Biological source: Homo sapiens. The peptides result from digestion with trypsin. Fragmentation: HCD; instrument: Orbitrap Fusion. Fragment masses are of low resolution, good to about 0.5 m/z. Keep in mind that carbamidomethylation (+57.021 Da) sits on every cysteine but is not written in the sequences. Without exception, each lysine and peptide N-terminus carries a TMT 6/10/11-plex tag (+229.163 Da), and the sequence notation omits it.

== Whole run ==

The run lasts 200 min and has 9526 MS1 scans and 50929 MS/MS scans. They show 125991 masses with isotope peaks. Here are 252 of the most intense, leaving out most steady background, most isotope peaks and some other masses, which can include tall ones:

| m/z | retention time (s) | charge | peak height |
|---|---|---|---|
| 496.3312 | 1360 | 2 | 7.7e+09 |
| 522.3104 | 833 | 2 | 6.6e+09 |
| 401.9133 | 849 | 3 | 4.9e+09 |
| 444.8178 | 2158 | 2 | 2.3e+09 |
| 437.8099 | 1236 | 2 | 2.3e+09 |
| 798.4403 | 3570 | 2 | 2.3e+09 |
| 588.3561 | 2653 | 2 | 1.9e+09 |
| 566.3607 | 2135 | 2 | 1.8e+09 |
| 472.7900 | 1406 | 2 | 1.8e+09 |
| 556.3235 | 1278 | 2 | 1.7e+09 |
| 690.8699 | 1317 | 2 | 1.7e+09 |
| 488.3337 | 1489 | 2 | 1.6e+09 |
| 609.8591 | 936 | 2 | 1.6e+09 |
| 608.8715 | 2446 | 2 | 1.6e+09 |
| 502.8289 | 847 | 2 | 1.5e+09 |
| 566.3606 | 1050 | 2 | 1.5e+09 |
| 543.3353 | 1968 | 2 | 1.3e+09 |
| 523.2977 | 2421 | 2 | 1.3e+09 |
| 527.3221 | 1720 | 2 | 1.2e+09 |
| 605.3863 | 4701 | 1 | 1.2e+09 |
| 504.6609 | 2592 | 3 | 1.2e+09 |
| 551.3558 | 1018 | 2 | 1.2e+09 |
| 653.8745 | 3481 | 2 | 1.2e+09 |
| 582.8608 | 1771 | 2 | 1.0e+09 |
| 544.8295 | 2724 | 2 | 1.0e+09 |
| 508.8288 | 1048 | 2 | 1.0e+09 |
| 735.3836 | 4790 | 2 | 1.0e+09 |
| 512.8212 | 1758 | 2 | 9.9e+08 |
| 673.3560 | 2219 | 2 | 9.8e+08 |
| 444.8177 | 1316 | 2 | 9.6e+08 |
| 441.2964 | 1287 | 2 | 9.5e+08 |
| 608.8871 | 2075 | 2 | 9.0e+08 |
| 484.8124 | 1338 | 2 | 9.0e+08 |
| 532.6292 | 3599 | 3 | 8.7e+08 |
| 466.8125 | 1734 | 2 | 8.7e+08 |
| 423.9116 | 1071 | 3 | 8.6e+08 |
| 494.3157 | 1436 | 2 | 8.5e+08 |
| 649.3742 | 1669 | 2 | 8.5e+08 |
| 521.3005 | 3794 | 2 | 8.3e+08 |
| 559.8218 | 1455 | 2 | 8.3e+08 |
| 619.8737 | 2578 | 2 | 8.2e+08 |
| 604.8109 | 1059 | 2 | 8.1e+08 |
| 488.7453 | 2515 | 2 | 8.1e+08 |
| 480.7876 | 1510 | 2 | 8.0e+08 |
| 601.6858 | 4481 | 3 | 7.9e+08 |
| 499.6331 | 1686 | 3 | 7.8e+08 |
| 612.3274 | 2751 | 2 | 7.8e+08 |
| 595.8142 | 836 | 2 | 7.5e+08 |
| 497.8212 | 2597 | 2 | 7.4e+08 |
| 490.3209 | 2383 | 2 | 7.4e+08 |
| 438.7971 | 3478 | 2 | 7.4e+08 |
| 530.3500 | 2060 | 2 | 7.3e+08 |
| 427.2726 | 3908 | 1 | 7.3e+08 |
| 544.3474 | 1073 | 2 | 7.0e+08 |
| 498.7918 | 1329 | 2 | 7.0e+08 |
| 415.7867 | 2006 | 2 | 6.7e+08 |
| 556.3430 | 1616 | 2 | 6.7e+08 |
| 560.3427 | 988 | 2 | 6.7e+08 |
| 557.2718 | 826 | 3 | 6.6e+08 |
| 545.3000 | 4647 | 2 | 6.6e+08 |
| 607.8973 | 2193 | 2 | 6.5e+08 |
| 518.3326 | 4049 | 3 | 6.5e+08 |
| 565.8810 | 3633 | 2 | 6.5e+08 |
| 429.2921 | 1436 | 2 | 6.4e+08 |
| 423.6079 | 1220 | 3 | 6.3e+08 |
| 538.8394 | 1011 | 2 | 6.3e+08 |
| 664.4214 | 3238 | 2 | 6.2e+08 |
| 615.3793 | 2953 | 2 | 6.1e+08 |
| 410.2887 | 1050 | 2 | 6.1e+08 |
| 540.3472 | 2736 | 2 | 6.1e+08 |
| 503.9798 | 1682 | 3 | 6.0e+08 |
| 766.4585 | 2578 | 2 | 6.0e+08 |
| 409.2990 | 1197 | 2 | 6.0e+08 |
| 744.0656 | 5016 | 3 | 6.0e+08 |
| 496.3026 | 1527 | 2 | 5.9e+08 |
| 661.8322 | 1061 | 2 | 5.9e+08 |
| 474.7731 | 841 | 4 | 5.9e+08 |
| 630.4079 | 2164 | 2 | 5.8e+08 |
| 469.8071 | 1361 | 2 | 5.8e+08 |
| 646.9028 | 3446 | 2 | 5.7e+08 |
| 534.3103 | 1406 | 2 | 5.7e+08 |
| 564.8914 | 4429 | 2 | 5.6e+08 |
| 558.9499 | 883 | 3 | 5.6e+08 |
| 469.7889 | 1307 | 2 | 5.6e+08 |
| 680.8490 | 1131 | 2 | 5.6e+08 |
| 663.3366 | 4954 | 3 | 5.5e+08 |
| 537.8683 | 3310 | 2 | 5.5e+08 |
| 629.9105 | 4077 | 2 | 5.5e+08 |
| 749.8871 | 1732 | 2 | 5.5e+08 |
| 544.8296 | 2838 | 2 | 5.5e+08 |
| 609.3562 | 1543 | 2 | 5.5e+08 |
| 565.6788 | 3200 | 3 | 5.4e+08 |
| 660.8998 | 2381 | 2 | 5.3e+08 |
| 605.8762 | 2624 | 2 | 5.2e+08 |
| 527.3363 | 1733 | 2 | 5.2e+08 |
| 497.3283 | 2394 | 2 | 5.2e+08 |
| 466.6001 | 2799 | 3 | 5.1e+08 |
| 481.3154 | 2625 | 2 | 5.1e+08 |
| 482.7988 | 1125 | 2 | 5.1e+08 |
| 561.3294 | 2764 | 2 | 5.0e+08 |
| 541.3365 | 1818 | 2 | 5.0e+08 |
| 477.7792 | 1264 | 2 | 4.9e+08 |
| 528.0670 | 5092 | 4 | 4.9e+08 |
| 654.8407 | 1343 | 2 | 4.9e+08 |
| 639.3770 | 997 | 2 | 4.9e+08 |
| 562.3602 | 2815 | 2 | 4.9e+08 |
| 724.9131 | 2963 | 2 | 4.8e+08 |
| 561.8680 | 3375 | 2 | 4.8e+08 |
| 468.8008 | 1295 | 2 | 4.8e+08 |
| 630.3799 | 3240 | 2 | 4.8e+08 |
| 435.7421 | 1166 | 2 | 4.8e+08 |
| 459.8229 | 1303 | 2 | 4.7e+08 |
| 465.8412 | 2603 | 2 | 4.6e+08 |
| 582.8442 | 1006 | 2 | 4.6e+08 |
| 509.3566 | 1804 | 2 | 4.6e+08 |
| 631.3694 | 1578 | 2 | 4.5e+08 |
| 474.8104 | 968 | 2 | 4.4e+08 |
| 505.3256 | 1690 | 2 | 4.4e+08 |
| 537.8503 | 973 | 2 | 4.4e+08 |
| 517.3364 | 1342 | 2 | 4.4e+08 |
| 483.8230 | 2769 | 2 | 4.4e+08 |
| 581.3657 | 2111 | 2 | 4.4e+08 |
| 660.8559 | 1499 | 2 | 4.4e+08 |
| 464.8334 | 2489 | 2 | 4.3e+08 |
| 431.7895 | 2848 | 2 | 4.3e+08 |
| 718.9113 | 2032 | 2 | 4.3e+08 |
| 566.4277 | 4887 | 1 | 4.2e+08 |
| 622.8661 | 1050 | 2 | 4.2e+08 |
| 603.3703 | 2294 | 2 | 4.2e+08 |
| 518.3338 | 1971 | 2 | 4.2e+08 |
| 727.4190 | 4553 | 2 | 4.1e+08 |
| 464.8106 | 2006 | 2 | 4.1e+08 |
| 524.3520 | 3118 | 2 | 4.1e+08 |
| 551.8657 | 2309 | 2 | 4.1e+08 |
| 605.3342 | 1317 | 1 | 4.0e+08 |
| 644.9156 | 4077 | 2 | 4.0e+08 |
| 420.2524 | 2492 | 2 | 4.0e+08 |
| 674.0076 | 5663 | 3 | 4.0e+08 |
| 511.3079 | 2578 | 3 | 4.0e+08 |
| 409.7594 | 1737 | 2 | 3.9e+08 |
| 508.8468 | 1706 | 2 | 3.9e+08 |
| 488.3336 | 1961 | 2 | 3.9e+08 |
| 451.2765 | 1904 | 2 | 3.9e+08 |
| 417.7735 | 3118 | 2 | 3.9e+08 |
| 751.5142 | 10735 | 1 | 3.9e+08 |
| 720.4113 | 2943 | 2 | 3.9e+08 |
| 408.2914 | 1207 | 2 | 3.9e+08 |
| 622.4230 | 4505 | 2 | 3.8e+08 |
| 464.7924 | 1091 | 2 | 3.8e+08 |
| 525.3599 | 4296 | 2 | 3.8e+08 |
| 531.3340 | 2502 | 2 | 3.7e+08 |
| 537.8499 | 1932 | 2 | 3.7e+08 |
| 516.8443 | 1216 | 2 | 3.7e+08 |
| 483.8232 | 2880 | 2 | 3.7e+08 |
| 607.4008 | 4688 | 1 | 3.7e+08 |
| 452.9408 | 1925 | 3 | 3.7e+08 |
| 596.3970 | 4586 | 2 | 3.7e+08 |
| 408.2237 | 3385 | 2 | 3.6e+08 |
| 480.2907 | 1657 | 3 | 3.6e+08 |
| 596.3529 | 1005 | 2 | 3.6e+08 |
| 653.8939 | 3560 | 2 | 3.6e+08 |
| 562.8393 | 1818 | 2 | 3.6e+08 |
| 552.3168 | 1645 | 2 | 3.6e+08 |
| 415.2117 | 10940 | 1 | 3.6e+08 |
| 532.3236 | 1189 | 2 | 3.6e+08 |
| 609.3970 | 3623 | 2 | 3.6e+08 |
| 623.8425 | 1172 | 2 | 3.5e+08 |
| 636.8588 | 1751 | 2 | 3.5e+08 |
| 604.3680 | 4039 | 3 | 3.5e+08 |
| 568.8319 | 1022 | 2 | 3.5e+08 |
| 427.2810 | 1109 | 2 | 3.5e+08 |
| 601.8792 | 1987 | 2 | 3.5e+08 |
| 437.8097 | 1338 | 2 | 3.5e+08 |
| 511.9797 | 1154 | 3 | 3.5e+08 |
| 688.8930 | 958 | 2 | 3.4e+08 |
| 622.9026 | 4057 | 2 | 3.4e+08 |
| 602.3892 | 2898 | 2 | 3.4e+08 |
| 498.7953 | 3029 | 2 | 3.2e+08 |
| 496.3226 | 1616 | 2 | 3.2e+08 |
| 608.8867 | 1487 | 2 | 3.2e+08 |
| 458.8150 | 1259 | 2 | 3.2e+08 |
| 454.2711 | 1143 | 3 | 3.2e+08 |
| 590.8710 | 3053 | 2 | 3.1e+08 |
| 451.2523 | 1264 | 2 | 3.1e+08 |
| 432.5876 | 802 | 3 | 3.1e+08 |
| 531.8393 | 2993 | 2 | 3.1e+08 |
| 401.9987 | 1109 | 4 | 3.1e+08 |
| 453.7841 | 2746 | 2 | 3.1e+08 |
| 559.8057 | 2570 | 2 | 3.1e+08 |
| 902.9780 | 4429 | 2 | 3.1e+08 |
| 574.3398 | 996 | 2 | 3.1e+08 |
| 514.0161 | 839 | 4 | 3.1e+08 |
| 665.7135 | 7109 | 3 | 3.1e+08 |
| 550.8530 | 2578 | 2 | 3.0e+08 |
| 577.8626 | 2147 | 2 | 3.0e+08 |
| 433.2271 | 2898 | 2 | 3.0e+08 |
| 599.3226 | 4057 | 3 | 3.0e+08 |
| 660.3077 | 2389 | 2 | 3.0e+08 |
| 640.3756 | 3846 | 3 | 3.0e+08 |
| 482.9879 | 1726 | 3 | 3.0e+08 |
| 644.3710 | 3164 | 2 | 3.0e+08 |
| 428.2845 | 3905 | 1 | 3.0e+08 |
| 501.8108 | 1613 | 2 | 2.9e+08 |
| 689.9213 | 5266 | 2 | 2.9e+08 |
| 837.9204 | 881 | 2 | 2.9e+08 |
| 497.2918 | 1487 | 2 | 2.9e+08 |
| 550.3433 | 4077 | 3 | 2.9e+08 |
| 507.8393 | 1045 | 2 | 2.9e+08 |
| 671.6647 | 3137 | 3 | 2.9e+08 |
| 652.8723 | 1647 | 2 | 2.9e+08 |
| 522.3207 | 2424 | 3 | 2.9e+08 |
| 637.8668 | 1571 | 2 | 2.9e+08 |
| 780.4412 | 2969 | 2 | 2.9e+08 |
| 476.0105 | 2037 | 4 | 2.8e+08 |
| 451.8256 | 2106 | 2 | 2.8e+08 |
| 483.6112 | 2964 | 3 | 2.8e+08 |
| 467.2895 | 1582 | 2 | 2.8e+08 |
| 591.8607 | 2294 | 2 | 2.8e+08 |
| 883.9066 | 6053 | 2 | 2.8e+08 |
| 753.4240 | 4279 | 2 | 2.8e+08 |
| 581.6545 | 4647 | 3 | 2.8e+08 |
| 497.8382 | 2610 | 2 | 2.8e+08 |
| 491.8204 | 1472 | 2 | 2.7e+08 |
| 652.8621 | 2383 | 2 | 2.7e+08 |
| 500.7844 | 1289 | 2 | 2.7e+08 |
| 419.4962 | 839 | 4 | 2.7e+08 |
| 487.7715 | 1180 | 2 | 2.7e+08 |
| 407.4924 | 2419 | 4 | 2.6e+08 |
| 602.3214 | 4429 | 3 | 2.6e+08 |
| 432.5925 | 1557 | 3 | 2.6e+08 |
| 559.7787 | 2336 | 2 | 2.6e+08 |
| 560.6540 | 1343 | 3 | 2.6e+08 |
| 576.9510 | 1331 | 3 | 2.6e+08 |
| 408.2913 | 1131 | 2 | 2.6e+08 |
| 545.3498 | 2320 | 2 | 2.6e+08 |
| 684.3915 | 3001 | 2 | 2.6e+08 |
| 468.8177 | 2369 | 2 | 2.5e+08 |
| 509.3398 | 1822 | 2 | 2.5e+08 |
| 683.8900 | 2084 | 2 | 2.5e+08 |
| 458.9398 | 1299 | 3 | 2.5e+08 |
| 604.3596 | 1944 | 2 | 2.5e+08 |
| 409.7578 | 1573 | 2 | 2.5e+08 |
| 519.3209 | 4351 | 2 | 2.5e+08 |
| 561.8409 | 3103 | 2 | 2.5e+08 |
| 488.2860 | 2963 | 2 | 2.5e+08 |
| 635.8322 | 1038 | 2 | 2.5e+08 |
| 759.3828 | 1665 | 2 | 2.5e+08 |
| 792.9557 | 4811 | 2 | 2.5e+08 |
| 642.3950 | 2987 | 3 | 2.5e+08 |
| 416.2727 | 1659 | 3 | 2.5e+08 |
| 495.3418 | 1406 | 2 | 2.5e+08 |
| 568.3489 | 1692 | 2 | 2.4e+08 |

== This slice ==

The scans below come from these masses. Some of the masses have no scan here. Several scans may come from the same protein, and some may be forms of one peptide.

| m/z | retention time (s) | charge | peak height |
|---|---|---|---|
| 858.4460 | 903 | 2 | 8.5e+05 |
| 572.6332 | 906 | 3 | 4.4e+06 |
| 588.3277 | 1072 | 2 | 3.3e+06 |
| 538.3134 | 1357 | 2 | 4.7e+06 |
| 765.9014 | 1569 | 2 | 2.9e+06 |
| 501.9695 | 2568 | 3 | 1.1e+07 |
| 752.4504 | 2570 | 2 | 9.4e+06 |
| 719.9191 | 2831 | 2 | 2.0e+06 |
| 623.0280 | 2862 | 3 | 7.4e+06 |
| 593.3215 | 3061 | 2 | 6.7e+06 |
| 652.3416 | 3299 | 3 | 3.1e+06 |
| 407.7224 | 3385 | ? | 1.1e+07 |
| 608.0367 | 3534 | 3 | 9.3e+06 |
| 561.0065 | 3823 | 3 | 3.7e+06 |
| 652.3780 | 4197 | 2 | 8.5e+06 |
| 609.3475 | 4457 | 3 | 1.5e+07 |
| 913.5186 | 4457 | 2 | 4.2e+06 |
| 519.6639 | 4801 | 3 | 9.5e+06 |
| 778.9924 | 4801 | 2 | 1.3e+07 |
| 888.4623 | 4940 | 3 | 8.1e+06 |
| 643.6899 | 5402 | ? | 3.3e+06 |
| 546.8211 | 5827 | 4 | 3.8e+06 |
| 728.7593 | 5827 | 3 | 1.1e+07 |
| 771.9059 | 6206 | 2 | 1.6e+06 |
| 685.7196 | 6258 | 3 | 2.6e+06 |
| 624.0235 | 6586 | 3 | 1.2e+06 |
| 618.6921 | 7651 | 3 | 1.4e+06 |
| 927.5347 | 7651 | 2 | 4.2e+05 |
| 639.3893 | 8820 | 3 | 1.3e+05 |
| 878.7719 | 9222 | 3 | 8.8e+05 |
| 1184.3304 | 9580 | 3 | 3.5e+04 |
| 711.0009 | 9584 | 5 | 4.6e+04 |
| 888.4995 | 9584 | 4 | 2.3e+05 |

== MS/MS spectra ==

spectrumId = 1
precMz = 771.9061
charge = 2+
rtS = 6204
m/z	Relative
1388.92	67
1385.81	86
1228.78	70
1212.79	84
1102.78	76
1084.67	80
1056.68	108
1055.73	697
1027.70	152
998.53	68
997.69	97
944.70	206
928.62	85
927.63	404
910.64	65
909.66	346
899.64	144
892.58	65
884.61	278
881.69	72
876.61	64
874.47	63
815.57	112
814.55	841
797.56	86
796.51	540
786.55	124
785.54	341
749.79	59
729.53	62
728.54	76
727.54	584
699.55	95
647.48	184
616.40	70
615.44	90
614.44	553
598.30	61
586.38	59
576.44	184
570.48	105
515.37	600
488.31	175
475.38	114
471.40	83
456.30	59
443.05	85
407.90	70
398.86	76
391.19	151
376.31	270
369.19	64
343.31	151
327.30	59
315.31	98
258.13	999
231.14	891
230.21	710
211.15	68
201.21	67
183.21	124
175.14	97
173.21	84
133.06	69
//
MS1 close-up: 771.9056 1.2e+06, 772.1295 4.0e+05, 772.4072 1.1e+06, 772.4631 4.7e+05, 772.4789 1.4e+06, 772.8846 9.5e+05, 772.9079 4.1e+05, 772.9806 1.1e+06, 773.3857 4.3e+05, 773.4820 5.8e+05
Assignments: {"y(2)": 231.14, "a(1)": 315.31, "b(1)": 343.31, "y(3)": 391.19, "y(4)": 488.31, "b(3)": 515.37, "a(4)": 586.38, "y(5)-H2O": 598.30, "b(4)": 614.44, "b(4) iso1": 615.44, "a(5)": 699.55, "b(5)": 727.54, "b(5) iso1": 728.54, "b(6)-H2O": 796.51, "b(6)-H2O iso1": 797.56, "b(6)": 814.55, "b(6) iso1": 815.57, "a(7)": 899.64, "b(7)-H2O": 909.66, "b(7)": 927.63, "b(7) iso1": 928.62, "a(8)": 1027.70, "b(8)": 1055.73, "b(8) iso1": 1056.68}
Match: LGDVISIQPCPD [almost certain]

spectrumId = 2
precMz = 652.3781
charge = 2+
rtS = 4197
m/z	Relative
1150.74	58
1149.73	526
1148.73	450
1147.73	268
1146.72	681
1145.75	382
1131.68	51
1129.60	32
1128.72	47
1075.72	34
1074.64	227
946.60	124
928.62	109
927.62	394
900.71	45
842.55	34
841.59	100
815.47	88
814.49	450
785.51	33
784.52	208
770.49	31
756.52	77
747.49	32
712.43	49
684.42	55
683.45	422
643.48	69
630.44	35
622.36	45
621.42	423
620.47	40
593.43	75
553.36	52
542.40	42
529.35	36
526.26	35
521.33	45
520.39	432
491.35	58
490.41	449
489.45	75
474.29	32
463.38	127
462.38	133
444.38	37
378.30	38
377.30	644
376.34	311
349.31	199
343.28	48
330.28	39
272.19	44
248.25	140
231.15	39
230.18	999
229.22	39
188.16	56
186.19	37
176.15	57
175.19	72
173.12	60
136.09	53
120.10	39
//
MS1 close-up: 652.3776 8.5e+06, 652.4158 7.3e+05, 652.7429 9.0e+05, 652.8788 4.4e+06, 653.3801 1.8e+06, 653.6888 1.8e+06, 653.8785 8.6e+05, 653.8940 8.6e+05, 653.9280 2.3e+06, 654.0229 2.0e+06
Assignments: {"Imm-F": 120.10, "Imm-Y": 136.09, "a(1)": 349.31, "y(1)": 376.34, "b(1)": 377.30, "b(1) iso1": 378.30, "a(2)": 462.38, "y(2)": 463.38, "b(2)": 490.41, "b(2) iso1": 491.35, "y(3)": 520.39, "y(3) iso1": 521.33, "a(3)": 593.43, "b(3)": 621.42, "b(3) iso1": 622.36, "parent-H2O++": 643.48, "y(4)": 683.45, "y(4) iso1": 684.42, "a(4)": 756.52, "b(4)": 784.52, "b(4) iso1": 785.51, "y(5)": 814.49, "y(5) iso1": 815.47, "b(5)": 841.59, "b(5) iso1": 842.55, "y(6)": 927.62}
Match: FLMYGSK [almost certain]

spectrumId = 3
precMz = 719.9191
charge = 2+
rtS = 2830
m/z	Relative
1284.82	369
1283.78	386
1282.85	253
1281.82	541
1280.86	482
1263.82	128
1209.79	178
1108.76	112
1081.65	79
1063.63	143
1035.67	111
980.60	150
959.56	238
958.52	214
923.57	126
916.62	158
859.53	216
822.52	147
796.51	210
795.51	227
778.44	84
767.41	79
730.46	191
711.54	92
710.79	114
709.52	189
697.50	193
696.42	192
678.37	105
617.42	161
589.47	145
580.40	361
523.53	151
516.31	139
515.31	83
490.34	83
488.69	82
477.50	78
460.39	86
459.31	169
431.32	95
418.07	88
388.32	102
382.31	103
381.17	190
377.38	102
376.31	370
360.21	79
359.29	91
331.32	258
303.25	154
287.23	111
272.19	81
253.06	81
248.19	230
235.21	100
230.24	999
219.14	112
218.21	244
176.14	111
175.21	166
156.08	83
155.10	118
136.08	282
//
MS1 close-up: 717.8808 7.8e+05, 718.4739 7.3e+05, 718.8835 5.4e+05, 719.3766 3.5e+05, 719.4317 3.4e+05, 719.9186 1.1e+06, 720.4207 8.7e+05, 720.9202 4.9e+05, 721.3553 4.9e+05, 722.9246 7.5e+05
Assignments: {"a(1)": 303.25, "b(1)": 331.32, "y(1)-NH3": 359.29, "y(1)": 376.31, "y(1) iso1": 377.38, "a(2)": 431.32, "b(2)": 459.31, "b(3)": 516.31, "y(3)": 580.40, "b(4)": 617.42, "y(4)": 709.52, "b(5)": 730.46, "y(5)": 822.52, "b(6)": 859.53, "b(7)": 916.62, "y(6)": 923.57, "y(7)": 980.60, "b(8)": 1063.63, "y(8)": 1108.76}
Match: TQGTLEGFK [almost certain]

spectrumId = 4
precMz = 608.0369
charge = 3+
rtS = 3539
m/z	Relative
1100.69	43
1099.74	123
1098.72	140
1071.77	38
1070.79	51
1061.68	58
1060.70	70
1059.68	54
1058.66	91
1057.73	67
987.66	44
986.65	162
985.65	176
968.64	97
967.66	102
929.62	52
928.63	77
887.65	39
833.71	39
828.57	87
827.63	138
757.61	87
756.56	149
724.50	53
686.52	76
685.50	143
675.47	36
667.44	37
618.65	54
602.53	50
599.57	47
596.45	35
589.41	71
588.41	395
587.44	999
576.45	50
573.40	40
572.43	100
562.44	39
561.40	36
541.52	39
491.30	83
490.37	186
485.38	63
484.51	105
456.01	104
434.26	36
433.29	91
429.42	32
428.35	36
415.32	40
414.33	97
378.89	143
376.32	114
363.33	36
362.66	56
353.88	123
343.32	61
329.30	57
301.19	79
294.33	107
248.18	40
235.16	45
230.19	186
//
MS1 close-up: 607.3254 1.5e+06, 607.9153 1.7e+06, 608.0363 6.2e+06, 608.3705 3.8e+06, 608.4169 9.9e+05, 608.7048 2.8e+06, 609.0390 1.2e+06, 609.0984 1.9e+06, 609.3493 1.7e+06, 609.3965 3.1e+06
Assignments: {"y(4)++": 294.33, "b(1)": 301.19, "y(1)": 376.32, "b(6)++": 378.89, "b(2) or b(7)++": 414.33, "y(2)": 433.29, "y(2) iso1": 434.26, "b(8)-H2O++": 456.01, "b(9)-H2O++": 484.51, "y(3)": 490.37, "y(3) iso1": 491.30, "b(4)": 572.43, "b(4) iso1": 573.40, "y(4)": 587.44, "y(4) iso1": 588.41, "b(11)++": 618.65, "b(5)": 685.50, "y(5)": 724.50, "b(6)": 756.56, "b(6) iso1": 757.61, "b(7)": 827.63, "b(7) iso1": 828.57, "b(8)": 928.63, "b(8) iso1": 929.62, "b(9)-H2O": 967.66, "b(9)": 985.65, "b(10)": 1098.72, "b(10) iso1": 1099.74}
Match: AIASLAATGLHPGGK [almost certain]

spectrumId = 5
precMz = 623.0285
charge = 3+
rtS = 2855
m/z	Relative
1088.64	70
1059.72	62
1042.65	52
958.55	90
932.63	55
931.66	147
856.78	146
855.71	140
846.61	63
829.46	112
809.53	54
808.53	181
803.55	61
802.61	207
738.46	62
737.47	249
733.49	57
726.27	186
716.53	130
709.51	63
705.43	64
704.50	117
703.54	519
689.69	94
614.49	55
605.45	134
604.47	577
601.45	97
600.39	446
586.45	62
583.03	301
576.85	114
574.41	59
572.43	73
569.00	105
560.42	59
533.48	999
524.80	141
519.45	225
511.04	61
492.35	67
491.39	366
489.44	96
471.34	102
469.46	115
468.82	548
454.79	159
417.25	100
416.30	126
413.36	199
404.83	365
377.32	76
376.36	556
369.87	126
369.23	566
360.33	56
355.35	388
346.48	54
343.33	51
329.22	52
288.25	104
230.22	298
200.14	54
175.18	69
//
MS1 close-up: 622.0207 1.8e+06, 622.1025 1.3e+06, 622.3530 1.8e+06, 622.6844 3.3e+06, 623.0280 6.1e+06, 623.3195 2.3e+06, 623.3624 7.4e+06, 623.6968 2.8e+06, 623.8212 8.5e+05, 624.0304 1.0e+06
Assignments: {"b(1)": 343.33, "b(4)++": 369.23, "y(1)": 376.36, "y(1) iso1": 377.32, "b(5)++": 404.83, "b(6)++": 468.82, "b(2)": 471.34, "y(2)": 491.39, "y(2) iso1": 492.35, "b(7)++": 533.48, "a(3)": 572.43, "b(8)++": 583.03, "y(3)-H2O": 586.45, "b(3)": 600.39, "b(3) iso1": 601.45, "y(3)": 604.47, "y(3) iso1": 605.45, "y(4)": 703.54, "y(4) iso1": 704.50, "a(4)": 709.51, "b(4)": 737.47, "b(4) iso1": 738.46, "y(5)": 802.61, "y(5) iso1": 803.55, "b(5)": 808.53, "b(5) iso1": 809.53, "y(6)": 931.66, "y(6) iso1": 932.63, "y(7)-NH3": 1042.65, "y(7)": 1059.72}
Match: LQEHAQEVVLDK [almost certain]

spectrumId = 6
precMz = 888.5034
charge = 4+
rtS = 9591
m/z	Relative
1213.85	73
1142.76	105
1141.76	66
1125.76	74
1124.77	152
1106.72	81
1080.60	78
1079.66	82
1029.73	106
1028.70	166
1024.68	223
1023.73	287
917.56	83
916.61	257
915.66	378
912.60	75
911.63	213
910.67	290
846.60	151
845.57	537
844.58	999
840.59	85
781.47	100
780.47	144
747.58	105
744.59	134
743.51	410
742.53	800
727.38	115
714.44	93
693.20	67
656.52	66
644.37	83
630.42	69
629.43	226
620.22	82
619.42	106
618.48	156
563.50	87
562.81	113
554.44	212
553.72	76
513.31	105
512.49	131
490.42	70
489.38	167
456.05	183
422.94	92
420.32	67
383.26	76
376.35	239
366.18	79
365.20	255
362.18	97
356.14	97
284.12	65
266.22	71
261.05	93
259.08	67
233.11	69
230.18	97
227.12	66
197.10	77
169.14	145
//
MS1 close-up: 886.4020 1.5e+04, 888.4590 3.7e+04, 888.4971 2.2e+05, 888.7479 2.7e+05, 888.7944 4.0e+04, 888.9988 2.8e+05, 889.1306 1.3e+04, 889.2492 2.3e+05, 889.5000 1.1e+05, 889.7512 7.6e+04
Assignments: {"y(1)": 376.35, "b(6)++": 420.32, "y(5)++": 422.94, "b(7)++": 456.05, "y(2)": 489.38, "y(2) iso1": 490.42, "y(3)": 618.48, "b(4)": 629.43, "b(4) iso1": 630.42, "b(5)": 742.53, "b(5) iso1": 743.51, "y(4)": 747.58, "y(5)": 844.58, "y(5) iso1": 845.57, "b(7)": 910.67, "b(7) iso1": 911.63, "y(6)": 915.66, "y(6) iso1": 916.61, "b(8)": 1023.73, "b(8) iso1": 1024.68, "y(7)": 1028.70, "y(7) iso1": 1029.73, "b(9)-H2O": 1106.72, "b(9)": 1124.77, "y(8)": 1141.76}
Match: VVSNLPAITMEEVAPVSVSDAALLAPEEIK [highly likely]

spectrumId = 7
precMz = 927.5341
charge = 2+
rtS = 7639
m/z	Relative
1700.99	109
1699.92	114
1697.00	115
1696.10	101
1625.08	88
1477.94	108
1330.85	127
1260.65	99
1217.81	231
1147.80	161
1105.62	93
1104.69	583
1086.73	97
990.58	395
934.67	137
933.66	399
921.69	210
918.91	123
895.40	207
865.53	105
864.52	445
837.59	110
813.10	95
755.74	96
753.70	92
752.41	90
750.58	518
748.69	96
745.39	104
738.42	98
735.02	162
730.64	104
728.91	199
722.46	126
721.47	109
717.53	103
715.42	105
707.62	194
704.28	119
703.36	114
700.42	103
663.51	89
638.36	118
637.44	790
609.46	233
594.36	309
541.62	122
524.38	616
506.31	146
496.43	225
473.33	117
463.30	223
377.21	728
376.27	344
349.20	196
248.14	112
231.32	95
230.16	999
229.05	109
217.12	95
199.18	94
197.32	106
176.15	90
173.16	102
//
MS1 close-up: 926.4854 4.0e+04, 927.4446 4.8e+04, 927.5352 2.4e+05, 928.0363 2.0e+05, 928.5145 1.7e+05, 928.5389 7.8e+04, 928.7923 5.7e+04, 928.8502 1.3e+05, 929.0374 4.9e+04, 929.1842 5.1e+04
Assignments: {"a(1)": 349.20, "y(1)": 376.27, "b(1)": 377.21, "y(2)": 463.30, "a(2)": 496.43, "b(2)-H2O": 506.31, "b(2)": 524.38, "y(3)": 594.36, "a(3) or y(9)++": 609.46, "b(3)": 637.44, "b(3) iso1": 638.36, "y(4)": 707.62, "a(4)": 722.46, "b(4)": 750.58, "b(5)": 864.52, "b(5) iso1": 865.53, "parent-H2O++": 918.91, "b(6)": 921.69, "y(6)": 933.66, "y(6) iso1": 934.67, "y(7)": 990.58, "y(8)-H2O": 1086.73, "y(8)": 1104.69, "y(8) iso1": 1105.62, "b(8)": 1147.80, "y(9)": 1217.81, "b(9)": 1260.65, "y(10)": 1330.85, "y(11)": 1477.94}
Match: FFLINGPEIMSK [almost certain]

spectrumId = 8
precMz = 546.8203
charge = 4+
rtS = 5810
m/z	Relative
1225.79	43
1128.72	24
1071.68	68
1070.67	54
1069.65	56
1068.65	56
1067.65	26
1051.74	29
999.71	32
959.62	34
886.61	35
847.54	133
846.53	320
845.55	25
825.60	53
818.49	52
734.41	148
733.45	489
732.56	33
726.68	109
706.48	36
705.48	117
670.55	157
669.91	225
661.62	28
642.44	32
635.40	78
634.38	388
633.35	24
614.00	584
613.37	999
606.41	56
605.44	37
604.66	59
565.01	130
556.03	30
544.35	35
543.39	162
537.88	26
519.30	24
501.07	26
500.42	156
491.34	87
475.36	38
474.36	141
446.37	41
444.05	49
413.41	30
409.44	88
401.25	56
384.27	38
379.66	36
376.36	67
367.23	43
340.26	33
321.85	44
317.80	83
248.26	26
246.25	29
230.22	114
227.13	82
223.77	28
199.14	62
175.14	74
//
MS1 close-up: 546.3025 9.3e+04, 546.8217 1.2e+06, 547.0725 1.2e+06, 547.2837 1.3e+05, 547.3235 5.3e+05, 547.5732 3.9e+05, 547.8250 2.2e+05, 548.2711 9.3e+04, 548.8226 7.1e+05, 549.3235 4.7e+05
Assignments: {"y(1)": 175.14, "b(3)++": 317.80, "y(3)-NH3": 384.27, "y(3)": 401.25, "y(8)+++": 409.44, "a(2)": 446.37, "b(2)": 474.36, "b(2) iso1": 475.36, "y(6)++": 500.42, "y(7)++": 565.01, "a(3)": 606.41, "y(8)++": 613.37, "b(3)": 634.38, "b(3) iso1": 635.40, "y(9)++": 669.91, "y(10)++": 726.68, "b(4)": 733.45, "b(4) iso1": 734.41, "a(5)": 818.49, "b(5)": 846.53, "b(5) iso1": 847.54, "y(5)": 886.61, "b(6)": 959.62, "y(6)": 999.71, "y(7)": 1128.72, "y(8)": 1225.79}
Match: PFCVILPEIQKPER [almost certain]

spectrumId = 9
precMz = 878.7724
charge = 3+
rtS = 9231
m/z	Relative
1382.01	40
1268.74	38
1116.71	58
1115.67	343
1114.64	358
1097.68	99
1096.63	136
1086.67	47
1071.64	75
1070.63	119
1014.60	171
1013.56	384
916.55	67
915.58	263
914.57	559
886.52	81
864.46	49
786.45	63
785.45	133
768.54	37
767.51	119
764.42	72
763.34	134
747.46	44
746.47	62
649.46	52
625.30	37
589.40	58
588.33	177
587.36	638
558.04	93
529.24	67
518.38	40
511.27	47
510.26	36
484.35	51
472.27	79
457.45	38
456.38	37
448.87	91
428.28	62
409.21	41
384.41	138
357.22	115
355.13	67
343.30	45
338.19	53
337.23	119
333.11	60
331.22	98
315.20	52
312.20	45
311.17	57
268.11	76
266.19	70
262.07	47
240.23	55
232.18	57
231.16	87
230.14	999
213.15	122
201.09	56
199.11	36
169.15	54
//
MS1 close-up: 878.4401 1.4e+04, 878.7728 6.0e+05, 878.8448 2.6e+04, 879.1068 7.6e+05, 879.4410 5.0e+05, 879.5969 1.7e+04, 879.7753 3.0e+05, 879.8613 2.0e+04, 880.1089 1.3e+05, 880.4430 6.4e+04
Assignments: {"y(2)-NH3": 213.15, "y(2)": 230.14, "a(1)": 315.20, "y(3)": 331.22, "b(1)": 343.30, "b(2)": 472.27, "b(8)++": 558.04, "b(3)": 587.36, "b(3) iso1": 588.33, "b(5)-H2O": 767.51, "b(5)-H2O iso1": 768.54, "b(5)": 785.45, "b(5) iso1": 786.45, "a(6)": 886.52, "b(6)": 914.57, "b(6) iso1": 915.58, "b(7)": 1013.56, "b(7) iso1": 1014.60, "b(8)-H2O": 1096.63, "b(8)-H2O iso1": 1097.68, "b(8)": 1114.64, "b(10)": 1268.74}
Match: LEDPTEVTPGLSFFNPVCATPN [almost certain]

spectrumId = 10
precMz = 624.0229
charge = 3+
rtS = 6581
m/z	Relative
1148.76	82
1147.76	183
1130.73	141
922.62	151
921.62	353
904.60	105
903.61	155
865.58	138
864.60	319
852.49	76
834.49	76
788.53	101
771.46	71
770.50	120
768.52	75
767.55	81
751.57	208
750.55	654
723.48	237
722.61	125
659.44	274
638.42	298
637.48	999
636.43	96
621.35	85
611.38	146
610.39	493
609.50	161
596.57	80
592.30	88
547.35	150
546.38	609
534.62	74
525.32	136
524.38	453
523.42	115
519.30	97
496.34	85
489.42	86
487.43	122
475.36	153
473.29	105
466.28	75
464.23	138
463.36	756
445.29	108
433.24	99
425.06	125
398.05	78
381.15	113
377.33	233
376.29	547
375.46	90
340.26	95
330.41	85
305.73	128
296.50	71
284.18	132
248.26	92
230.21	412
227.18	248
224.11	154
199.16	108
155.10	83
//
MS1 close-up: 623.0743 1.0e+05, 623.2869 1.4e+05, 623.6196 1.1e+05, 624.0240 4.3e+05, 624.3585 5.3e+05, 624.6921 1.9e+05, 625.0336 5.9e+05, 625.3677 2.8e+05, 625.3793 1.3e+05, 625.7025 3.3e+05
Against scan 7, this peptide measures about 15.99 Da heavier. Shared peaks include that scan's b(2), b(3), b(4), b(5), b(6), b(8), y(1) and y(2). Shifted by that mass: scan 7's y(3) to 610.39, y(4) to 723.48.
Assignments: {"y(3)++": 305.73, "y(1)": 376.29, "y(2)": 463.36, "y(2) iso1": 464.23, "y(6)-H2O++": 466.28, "y(6)++": 475.36, "a(2)": 496.34, "b(2)": 524.38, "b(2) iso1": 525.32, "a(3)": 609.50, "y(3)": 610.39, "y(3) iso1": 611.38, "b(3)": 637.48, "b(3) iso1": 638.42, "y(4)": 723.48, "b(4)": 750.55, "b(4) iso1": 751.57, "y(5)-H2O": 834.49, "y(5)": 852.49, "b(5)": 864.60, "b(5) iso1": 865.58, "b(6)-H2O": 903.61, "b(6)-H2O iso1": 904.60, "b(6)": 921.62, "b(6) iso1": 922.62, "b(8)": 1147.76, "b(8) iso1": 1148.76}
Match: FFLINGPEIM[Oxidation]SK [almost certain]

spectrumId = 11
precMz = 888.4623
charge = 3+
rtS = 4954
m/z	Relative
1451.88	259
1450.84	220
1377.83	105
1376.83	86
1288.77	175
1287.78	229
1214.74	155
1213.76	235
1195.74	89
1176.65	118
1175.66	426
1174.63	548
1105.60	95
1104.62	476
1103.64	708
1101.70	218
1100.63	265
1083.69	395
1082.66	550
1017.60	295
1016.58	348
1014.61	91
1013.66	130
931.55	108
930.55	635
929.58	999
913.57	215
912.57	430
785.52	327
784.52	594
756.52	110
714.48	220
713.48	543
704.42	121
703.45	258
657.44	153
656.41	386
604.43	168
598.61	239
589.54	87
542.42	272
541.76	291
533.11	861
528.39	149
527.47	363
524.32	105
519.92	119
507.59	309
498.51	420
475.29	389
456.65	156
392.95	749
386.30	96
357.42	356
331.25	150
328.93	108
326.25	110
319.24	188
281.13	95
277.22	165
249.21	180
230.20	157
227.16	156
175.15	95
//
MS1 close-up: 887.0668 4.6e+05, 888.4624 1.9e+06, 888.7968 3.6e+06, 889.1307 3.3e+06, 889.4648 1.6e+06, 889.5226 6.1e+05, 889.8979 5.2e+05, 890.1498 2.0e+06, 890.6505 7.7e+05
Assignments: {"y(1)": 175.15, "y(3)": 319.24, "b(4)++": 328.93, "b(1)": 331.25, "b(5)++": 357.42, "b(6)++": 392.95, "y(5)": 475.29, "b(3)": 527.47, "b(3) iso1": 528.39, "y(6)": 604.43, "b(4)": 656.41, "b(4) iso1": 657.44, "y(7)": 703.45, "y(7) iso1": 704.42, "b(5)": 713.48, "b(5) iso1": 714.48, "a(6)": 756.52, "b(6)": 784.52, "b(6) iso1": 785.52, "b(7)": 912.57, "b(7) iso1": 913.57, "y(9)": 929.58, "y(9) iso1": 930.55, "b(8)": 1013.66, "b(8) iso1": 1014.61, "y(10)": 1016.58, "b(9)-H2O": 1082.66, "b(9)-H2O iso1": 1083.69, "b(9)": 1100.63, "b(9) iso1": 1101.70, "y(11)": 1103.64, "y(11) iso1": 1104.62, "y(12)": 1174.63, "y(12) iso1": 1175.66, "b(10)-H2O": 1195.74, "b(10)": 1213.76, "b(10) iso1": 1214.74, "y(13)": 1287.78, "y(13) iso1": 1288.77, "b(11)": 1376.83, "y(14)": 1450.84}
Match: TPVEGAQTSIYLASSPEVEGVSGR [almost certain]

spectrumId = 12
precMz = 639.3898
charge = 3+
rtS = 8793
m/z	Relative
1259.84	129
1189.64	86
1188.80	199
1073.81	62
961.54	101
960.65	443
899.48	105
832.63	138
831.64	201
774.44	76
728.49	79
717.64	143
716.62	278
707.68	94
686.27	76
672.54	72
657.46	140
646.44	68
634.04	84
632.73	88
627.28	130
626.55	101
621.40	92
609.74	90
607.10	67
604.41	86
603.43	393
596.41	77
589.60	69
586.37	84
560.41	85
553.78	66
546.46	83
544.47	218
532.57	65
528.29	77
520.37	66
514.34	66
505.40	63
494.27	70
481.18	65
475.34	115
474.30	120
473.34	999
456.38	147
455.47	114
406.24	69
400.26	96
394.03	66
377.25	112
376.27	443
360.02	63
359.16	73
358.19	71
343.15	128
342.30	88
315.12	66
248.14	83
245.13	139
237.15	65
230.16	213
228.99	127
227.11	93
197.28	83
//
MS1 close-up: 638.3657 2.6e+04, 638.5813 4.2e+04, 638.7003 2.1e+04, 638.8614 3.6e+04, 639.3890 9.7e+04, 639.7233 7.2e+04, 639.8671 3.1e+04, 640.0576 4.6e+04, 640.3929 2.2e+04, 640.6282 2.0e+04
Assignments: {"y(2)++": 237.15, "b(1)": 343.15, "y(1)": 376.27, "y(1) iso1": 377.25, "y(2)-H2O": 455.47, "b(2)": 456.38, "y(2)": 473.34, "y(2) iso1": 474.30, "b(6)++": 481.18, "b(7)-H2O++": 528.29, "y(3)": 544.47, "b(3)": 603.43, "b(3) iso1": 604.41, "b(9)-H2O++": 621.40, "y(4) or y(10)++": 657.46, "b(4)": 716.62, "b(4) iso1": 717.64, "y(5)": 728.49, "b(5)": 831.64, "b(5) iso1": 832.63, "b(6)": 960.65, "b(6) iso1": 961.54, "b(7)": 1073.81, "b(8)": 1188.80, "b(8) iso1": 1189.64, "b(9)": 1259.84}
Match: IIFIDELDAIAPK [almost certain]

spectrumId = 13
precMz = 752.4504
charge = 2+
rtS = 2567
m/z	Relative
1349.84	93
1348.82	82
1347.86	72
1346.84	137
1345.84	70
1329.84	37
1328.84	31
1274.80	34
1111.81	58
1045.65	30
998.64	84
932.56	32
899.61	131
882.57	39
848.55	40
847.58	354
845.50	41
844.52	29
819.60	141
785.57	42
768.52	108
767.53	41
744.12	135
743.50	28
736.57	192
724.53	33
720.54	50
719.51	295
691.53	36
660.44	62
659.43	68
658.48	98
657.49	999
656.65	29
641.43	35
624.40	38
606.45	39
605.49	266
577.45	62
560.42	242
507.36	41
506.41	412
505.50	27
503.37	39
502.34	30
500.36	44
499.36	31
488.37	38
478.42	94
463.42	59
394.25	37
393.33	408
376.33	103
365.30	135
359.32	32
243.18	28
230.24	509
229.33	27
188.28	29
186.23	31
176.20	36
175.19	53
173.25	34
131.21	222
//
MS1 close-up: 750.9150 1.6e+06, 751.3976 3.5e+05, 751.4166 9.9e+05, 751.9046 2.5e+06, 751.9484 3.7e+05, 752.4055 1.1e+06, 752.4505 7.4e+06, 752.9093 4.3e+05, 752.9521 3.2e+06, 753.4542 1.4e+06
Assignments: {"y(1)-NH3": 359.32, "a(1)": 365.30, "y(1)": 376.33, "b(1)": 393.33, "b(1) iso1": 394.25, "y(2)": 463.42, "a(2)": 478.42, "b(2)-H2O": 488.37, "b(2)": 506.41, "b(2) iso1": 507.36, "y(3)": 560.42, "a(3)": 577.45, "b(3)": 605.49, "b(3) iso1": 606.45, "y(4)": 657.49, "y(4) iso1": 658.48, "a(4)": 691.53, "b(4)": 719.51, "b(4) iso1": 720.54, "parent-H2O++": 743.50, "y(5)-H2O": 767.53, "y(5)-NH3": 768.52, "y(5)": 785.57, "a(5)": 819.60, "b(5)": 847.58, "b(5) iso1": 848.55, "y(6)-NH3": 882.57, "y(6)": 899.61, "y(7)": 998.64}
Match: YLVNQPPSK [almost certain]

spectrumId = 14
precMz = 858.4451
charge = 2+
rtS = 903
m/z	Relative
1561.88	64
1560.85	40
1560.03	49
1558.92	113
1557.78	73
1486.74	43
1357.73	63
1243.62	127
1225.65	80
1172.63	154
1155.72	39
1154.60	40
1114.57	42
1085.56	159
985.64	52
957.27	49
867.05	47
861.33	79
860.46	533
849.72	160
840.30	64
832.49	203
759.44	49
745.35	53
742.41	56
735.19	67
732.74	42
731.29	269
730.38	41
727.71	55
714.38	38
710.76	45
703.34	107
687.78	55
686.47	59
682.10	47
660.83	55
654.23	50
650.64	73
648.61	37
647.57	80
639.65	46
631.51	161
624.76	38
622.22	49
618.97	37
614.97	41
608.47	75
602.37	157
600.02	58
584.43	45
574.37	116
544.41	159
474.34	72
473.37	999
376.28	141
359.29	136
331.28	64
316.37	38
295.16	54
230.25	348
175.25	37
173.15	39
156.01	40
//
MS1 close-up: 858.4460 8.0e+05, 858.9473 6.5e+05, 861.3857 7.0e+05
Assignments: {"a(1)": 331.28, "b(1)": 359.29, "y(1)": 376.28, "y(2)": 473.37, "y(2) iso1": 474.34, "y(3)": 544.41, "a(3)": 574.37, "b(3)-H2O": 584.43, "b(3)": 602.37, "y(4)": 631.51, "a(4)": 703.34, "b(4)-NH3": 714.38, "b(4)": 731.29, "y(5)-NH3": 742.41, "y(5)": 759.44, "a(5)": 832.49, "parent-H2O++": 849.72, "b(5)": 860.46, "b(5) iso1": 861.33, "y(7)": 985.64, "b(7)": 1085.56, "y(8)": 1114.57, "b(8)-H2O": 1154.60, "b(8)": 1172.63, "b(9)-H2O or y(9)-H2O": 1225.65, "b(9) or y(9)": 1243.62, "y(10)": 1357.73}
Match: ENEEEPQSAPK [almost certain]

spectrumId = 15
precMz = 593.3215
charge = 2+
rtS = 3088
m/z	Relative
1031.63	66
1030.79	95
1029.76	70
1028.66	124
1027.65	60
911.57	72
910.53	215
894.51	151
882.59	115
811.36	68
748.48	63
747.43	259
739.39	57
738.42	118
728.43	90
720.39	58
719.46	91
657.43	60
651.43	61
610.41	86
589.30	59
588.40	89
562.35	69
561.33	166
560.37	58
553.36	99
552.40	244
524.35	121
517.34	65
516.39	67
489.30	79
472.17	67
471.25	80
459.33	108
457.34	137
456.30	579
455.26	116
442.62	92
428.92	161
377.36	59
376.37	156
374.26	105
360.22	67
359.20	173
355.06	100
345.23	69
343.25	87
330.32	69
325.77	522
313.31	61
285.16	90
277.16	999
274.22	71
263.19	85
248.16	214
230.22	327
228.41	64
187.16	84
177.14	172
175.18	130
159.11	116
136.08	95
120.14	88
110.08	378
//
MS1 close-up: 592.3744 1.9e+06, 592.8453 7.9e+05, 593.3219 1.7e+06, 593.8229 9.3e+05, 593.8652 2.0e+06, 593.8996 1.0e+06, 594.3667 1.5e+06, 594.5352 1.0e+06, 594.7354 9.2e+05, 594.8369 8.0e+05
Assignments: {"Imm-Y": 136.08, "y(2)-H2O": 159.11, "y(2)": 177.14, "b(1)": 359.20, "b(2)": 456.30, "b(2) iso1": 457.34, "b(3)": 553.36, "a(5)": 719.46, "b(5)": 747.43, "b(5) iso1": 748.48, "b(6)": 910.53, "b(6) iso1": 911.57}
Match: EPPPPYVSA [more likely than not]

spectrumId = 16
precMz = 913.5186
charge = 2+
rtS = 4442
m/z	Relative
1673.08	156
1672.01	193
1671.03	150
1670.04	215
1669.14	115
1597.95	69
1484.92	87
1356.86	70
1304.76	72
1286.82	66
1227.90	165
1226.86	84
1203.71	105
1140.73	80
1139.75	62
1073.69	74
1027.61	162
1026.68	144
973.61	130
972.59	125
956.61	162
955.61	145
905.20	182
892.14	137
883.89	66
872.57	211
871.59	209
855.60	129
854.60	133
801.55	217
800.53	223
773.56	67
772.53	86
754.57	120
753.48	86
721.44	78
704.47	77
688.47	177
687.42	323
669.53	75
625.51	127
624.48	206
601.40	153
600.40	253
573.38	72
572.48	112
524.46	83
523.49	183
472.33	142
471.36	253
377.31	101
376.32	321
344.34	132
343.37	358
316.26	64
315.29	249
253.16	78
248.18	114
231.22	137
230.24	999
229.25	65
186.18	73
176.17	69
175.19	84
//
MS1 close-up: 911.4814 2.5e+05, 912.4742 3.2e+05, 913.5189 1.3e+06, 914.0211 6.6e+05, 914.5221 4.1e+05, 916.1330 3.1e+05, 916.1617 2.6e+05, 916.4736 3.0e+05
Assignments: {"a(1)": 315.29, "b(1)": 343.37, "y(1)": 376.32, "y(1) iso1": 377.31, "b(2)": 471.36, "y(2)": 523.49, "y(2) iso1": 524.46, "a(3)": 572.48, "b(3)": 600.40, "y(3)": 624.48, "b(4)-H2O": 669.53, "b(4)": 687.42, "b(4) iso1": 688.47, "y(4)": 753.48, "a(5)": 772.53, "b(5)": 800.53, "y(5)": 854.60, "b(6)": 871.59, "y(6)": 955.61, "b(7)": 972.59, "y(7)": 1026.68, "b(8)": 1073.69, "y(8)": 1139.75, "y(9)": 1226.86, "b(10)-NH3": 1286.82}
Match: LQESLATTETFK [almost certain]

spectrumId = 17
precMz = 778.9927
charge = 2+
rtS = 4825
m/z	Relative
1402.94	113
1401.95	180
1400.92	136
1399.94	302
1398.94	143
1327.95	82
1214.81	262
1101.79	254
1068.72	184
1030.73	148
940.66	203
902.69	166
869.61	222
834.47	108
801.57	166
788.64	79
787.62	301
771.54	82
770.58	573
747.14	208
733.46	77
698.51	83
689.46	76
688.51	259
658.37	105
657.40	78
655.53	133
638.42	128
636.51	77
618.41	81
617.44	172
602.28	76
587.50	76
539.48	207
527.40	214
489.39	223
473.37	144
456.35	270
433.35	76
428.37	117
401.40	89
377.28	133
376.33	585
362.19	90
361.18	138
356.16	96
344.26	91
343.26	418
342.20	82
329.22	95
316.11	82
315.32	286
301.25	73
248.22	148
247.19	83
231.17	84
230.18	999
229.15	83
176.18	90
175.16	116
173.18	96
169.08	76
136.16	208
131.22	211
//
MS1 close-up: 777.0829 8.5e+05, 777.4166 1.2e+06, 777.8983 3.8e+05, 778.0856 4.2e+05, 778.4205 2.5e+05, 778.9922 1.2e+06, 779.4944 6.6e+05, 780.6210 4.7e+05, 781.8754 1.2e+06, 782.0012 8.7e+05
Assignments: {"a(1)": 315.32, "b(1)": 343.26, "y(1)": 376.33, "y(1) iso1": 377.28, "a(2)": 428.37, "b(2)": 456.35, "y(2)": 489.39, "b(3)": 527.40, "y(3)": 617.44, "y(3) iso1": 618.41, "b(4)-NH3": 638.42, "b(4)": 655.53, "y(4)": 688.51, "y(4) iso1": 689.46, "y(5)": 787.62, "y(5) iso1": 788.64, "b(6)": 869.61, "y(6)": 902.69, "b(7)": 940.66, "y(7)": 1030.73, "b(8)": 1068.72, "y(8)": 1101.79, "y(9)": 1214.81}
Match: ILAQDVAQLK [almost certain]

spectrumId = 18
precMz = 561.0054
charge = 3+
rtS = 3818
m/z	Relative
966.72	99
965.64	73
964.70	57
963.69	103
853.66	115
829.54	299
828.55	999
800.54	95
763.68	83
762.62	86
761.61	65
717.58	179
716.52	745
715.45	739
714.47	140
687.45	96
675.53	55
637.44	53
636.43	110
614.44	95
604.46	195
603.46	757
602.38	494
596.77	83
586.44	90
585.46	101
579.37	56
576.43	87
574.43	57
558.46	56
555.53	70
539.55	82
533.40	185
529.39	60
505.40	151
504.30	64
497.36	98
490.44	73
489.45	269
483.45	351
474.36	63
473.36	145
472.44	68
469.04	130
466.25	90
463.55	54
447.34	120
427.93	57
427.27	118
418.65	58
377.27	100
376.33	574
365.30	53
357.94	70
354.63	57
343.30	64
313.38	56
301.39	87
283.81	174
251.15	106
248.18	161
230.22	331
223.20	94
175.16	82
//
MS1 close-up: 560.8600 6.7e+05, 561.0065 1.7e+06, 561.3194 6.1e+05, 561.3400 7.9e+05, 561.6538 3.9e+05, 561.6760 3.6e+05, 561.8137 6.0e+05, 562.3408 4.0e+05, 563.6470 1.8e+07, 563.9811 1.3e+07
Assignments: {"y(1)": 376.33, "y(1) iso1": 377.27, "y(5)++": 427.27, "y(2)-NH3": 472.44, "b(2)": 473.36, "b(6)++": 483.45, "y(2)": 489.45, "y(2) iso1": 490.44, "a(3)": 574.43, "y(3)-H2O": 585.46, "b(3)": 602.38, "y(3)": 603.46, "y(3) iso1": 604.46, "a(4)": 687.45, "b(4)": 715.45, "y(4)": 716.52, "y(4) iso1": 717.58, "b(5)": 828.55, "b(5) iso1": 829.54, "y(5)": 853.66, "b(6)": 965.64, "y(6)": 966.72}
Match: NEEILHLNLK [almost certain]

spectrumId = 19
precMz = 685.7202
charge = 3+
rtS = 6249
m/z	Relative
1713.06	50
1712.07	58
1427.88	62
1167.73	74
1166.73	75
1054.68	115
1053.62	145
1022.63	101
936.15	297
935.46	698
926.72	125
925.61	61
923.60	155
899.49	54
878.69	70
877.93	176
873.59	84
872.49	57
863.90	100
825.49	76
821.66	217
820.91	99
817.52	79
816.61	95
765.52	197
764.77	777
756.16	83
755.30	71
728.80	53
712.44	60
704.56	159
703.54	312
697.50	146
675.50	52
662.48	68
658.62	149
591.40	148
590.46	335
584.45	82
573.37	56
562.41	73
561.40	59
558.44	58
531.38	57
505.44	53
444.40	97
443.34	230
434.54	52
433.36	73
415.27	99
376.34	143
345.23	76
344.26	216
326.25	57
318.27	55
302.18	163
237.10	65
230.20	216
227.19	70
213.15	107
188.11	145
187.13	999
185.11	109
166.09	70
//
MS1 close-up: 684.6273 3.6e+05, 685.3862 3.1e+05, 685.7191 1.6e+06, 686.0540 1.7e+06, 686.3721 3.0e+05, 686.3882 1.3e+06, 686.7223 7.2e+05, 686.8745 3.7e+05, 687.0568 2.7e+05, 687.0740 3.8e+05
Assignments: {"y(2)": 187.13, "y(3)": 302.18, "b(1)": 344.26, "y(4)": 415.27, "b(2)": 443.34, "a(3)": 562.41, "b(3)-NH3": 573.37, "b(3)": 590.46, "b(3) iso1": 591.40, "b(10)++": 658.62, "a(4)": 675.50, "b(4)": 703.54, "b(4) iso1": 704.56, "b(12)++": 764.77, "b(5)": 816.61, "b(13)++": 820.91, "b(6)": 873.59, "b(14)++": 877.93, "b(15)++": 935.46, "y(16)": 1712.07, "y(16) iso1": 1713.06}
Match: NVFIIGATNRPDIIDPA [almost certain]

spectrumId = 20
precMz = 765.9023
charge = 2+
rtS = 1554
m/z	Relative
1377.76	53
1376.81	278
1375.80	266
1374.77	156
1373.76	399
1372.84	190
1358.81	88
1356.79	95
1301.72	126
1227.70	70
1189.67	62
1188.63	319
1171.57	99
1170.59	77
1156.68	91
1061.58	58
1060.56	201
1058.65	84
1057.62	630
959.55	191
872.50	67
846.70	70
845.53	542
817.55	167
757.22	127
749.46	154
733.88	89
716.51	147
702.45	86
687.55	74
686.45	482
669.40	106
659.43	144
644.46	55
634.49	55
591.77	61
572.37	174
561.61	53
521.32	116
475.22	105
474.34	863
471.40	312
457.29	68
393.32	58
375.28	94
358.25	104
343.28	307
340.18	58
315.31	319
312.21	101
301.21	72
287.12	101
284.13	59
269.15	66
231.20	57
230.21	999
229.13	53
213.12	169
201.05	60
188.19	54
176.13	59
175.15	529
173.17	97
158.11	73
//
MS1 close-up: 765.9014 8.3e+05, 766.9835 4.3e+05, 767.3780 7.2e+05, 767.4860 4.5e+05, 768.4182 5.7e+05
Assignments: {"y(1)-NH3": 158.11, "y(1)": 175.15, "y(2)-NH3": 287.12, "a(1)": 315.31, "b(1)": 343.28, "y(3)-NH3": 358.25, "y(3)": 375.28, "y(4)-NH3": 457.29, "b(2)": 471.40, "y(4)": 474.34, "y(4) iso1": 475.22, "b(3) or y(5)-NH3": 572.37, "b(4)": 659.43, "y(6)-NH3": 669.40, "y(6)": 686.45, "y(6) iso1": 687.55, "b(5)": 716.51, "parent-H2O++": 757.22, "a(6)": 817.55, "b(6)": 845.53, "b(6) iso1": 846.70, "y(8)": 872.50, "y(9)": 959.55, "b(8)": 1057.62, "b(8) iso1": 1058.65, "y(10)": 1060.56, "y(10) iso1": 1061.58, "b(9)": 1156.68, "y(11)-H2O": 1170.59, "y(11)-NH3": 1171.57, "y(11)": 1188.63, "y(11) iso1": 1189.67, "b(10)": 1227.70, "b(11)": 1356.79}
Match: IQTSGEPDVAER [almost certain]

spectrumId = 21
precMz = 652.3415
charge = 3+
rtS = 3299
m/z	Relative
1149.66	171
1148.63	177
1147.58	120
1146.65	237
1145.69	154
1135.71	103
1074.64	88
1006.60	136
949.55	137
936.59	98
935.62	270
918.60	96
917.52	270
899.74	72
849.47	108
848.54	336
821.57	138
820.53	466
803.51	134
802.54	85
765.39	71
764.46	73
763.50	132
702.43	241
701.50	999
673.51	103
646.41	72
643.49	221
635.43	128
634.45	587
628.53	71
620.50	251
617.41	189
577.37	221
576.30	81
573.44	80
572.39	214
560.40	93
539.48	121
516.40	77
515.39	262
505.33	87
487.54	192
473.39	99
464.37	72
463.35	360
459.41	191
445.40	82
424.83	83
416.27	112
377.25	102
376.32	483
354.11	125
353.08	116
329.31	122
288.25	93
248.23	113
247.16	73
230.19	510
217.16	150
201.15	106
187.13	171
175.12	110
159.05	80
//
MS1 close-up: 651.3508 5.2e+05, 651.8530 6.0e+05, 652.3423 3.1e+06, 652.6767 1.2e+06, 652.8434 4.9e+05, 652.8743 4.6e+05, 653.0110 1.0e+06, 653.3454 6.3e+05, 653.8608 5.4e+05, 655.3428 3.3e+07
Assignments: {"b(1)": 329.31, "y(1)": 376.32, "y(1) iso1": 377.25, "b(2)": 416.27, "b(7)-H2O++": 459.41, "y(2)": 463.35, "y(2) iso1": 464.37, "b(3)": 515.39, "b(3) iso1": 516.40, "y(3)-NH3": 560.40, "b(4)": 572.39, "b(4) iso1": 573.44, "y(3)": 577.37, "y(4)-NH3": 617.41, "y(4)": 634.45, "y(4) iso1": 635.43, "parent-H2O+++": 646.41, "a(5)": 673.51, "b(5)": 701.50, "b(5) iso1": 702.43, "y(5)": 763.50, "y(5) iso1": 764.46, "y(6)": 820.53, "y(6) iso1": 821.57, "b(6)": 848.54, "b(6) iso1": 849.47, "b(7)-H2O": 917.52, "b(7)-H2O iso1": 918.60, "b(7)": 935.62, "b(7) iso1": 936.59, "y(7)": 949.55, "b(8)": 1006.60, "b(9)": 1135.71}
Match: VSVGEFSAEGEGNSK [almost certain]

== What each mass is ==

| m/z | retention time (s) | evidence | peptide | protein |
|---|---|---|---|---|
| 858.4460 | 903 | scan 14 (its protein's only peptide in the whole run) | ENEEEPQSAPK | TCEAL1 (rests on one peptide) |
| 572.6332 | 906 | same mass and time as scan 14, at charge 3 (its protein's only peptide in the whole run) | ENEEEPQSAPK | TCEAL1 (rests on one peptide) |
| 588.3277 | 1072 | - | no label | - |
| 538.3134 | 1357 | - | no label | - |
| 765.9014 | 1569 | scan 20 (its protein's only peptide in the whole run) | IQTSGEPDVAER | SHCBP1 (rests on one peptide) |
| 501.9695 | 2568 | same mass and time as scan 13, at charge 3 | YLVNQPPSK | SLC27A3 |
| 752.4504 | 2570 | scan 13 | YLVNQPPSK | SLC27A3 |
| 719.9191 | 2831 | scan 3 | TQGTLEGFK | PCNT |
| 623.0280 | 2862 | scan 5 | LQEHAQEVVLDK | PUM3 |
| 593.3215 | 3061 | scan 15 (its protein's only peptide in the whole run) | EPPPPYVSA (uncertain) | LAPTM4B, if the peptide is right (rests on one peptide) |
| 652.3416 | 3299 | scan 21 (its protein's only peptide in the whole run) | VSVGEFSAEGEGNSK | STAU2 (rests on one peptide) |
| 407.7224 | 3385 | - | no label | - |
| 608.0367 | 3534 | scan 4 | AIASLAATGLHPGGK | PUM3 |
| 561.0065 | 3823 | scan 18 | NEEILHLNLK | PCNT |
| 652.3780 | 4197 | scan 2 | FLMYGSK | PUM3 |
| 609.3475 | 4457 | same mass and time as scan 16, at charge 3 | LQESLATTETFK | SLC27A3 |
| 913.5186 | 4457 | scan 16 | LQESLATTETFK | SLC27A3 |
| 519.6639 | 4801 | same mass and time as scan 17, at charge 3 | ILAQDVAQLK | KIF4A |
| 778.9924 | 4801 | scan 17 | ILAQDVAQLK | KIF4A |
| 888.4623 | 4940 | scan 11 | TPVEGAQTSIYLASSPEVEGVSGR | RDH14 |
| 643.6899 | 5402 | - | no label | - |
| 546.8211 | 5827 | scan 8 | PFCVILPEIQKPER | SEC61A1 |
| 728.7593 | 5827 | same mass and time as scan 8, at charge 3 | PFCVILPEIQKPER | SEC61A1 |
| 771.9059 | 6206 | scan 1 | LGDVISIQPCPD | VCP |
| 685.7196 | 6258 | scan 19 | NVFIIGATNRPDIIDPA | VCP |
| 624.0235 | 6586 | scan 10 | FFLINGPEIM[Oxidation]SK | VCP |
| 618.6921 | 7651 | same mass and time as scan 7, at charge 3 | FFLINGPEIMSK | VCP |
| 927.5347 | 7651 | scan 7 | FFLINGPEIMSK | VCP |
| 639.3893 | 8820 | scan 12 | IIFIDELDAIAPK | VCP |
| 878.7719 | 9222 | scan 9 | LEDPTEVTPGLSFFNPVCATPN | KIF4A (or a close relative) |
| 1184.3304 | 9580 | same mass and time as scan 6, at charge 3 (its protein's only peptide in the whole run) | VVSNLPAITMEEVAPVSVSDAALLAPEEIK | MPHOSPH10 (rests on one peptide) |
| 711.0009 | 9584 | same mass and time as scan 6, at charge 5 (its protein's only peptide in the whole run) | VVSNLPAITMEEVAPVSVSDAALLAPEEIK | MPHOSPH10 (rests on one peptide) |
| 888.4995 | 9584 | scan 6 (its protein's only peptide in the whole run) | VVSNLPAITMEEVAPVSVSDAALLAPEEIK | MPHOSPH10 (rests on one peptide) |

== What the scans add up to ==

- Scans 1, 7, 10, 12 and 19: 4 peptides of Transitional endoplasmic reticulum ATPase (VCP, P55072). These scans cover residues 96-107, 266-277, 300-312 and 616-632 of its 806 residues.
- Scans 2, 4 and 5: 3 peptides of Pumilio homolog 3 (PUM3, Q15397). These scans cover residues 222-228, 494-505 and 528-542 of its 648 residues.
- Scans 3 and 18: 2 peptides of Pericentrin (PCNT, O95613). These scans cover residues 1333-1341 and 1673-1682 of its 3336 residues.
- Scans 9 and 17: 2 peptides of Chromosome-associated kinesin KIF4A (KIF4A, O95239). These scans cover residues 773-782 and 1142-1163 of its 1232 residues. 1 of the peptides could also come from a close relative.
- Scans 13 and 16: 2 peptides of Long-chain fatty acid transport protein 3 (SLC27A3, Q5K4L6). These scans cover residues 381-389 and 624-635 of its 683 residues.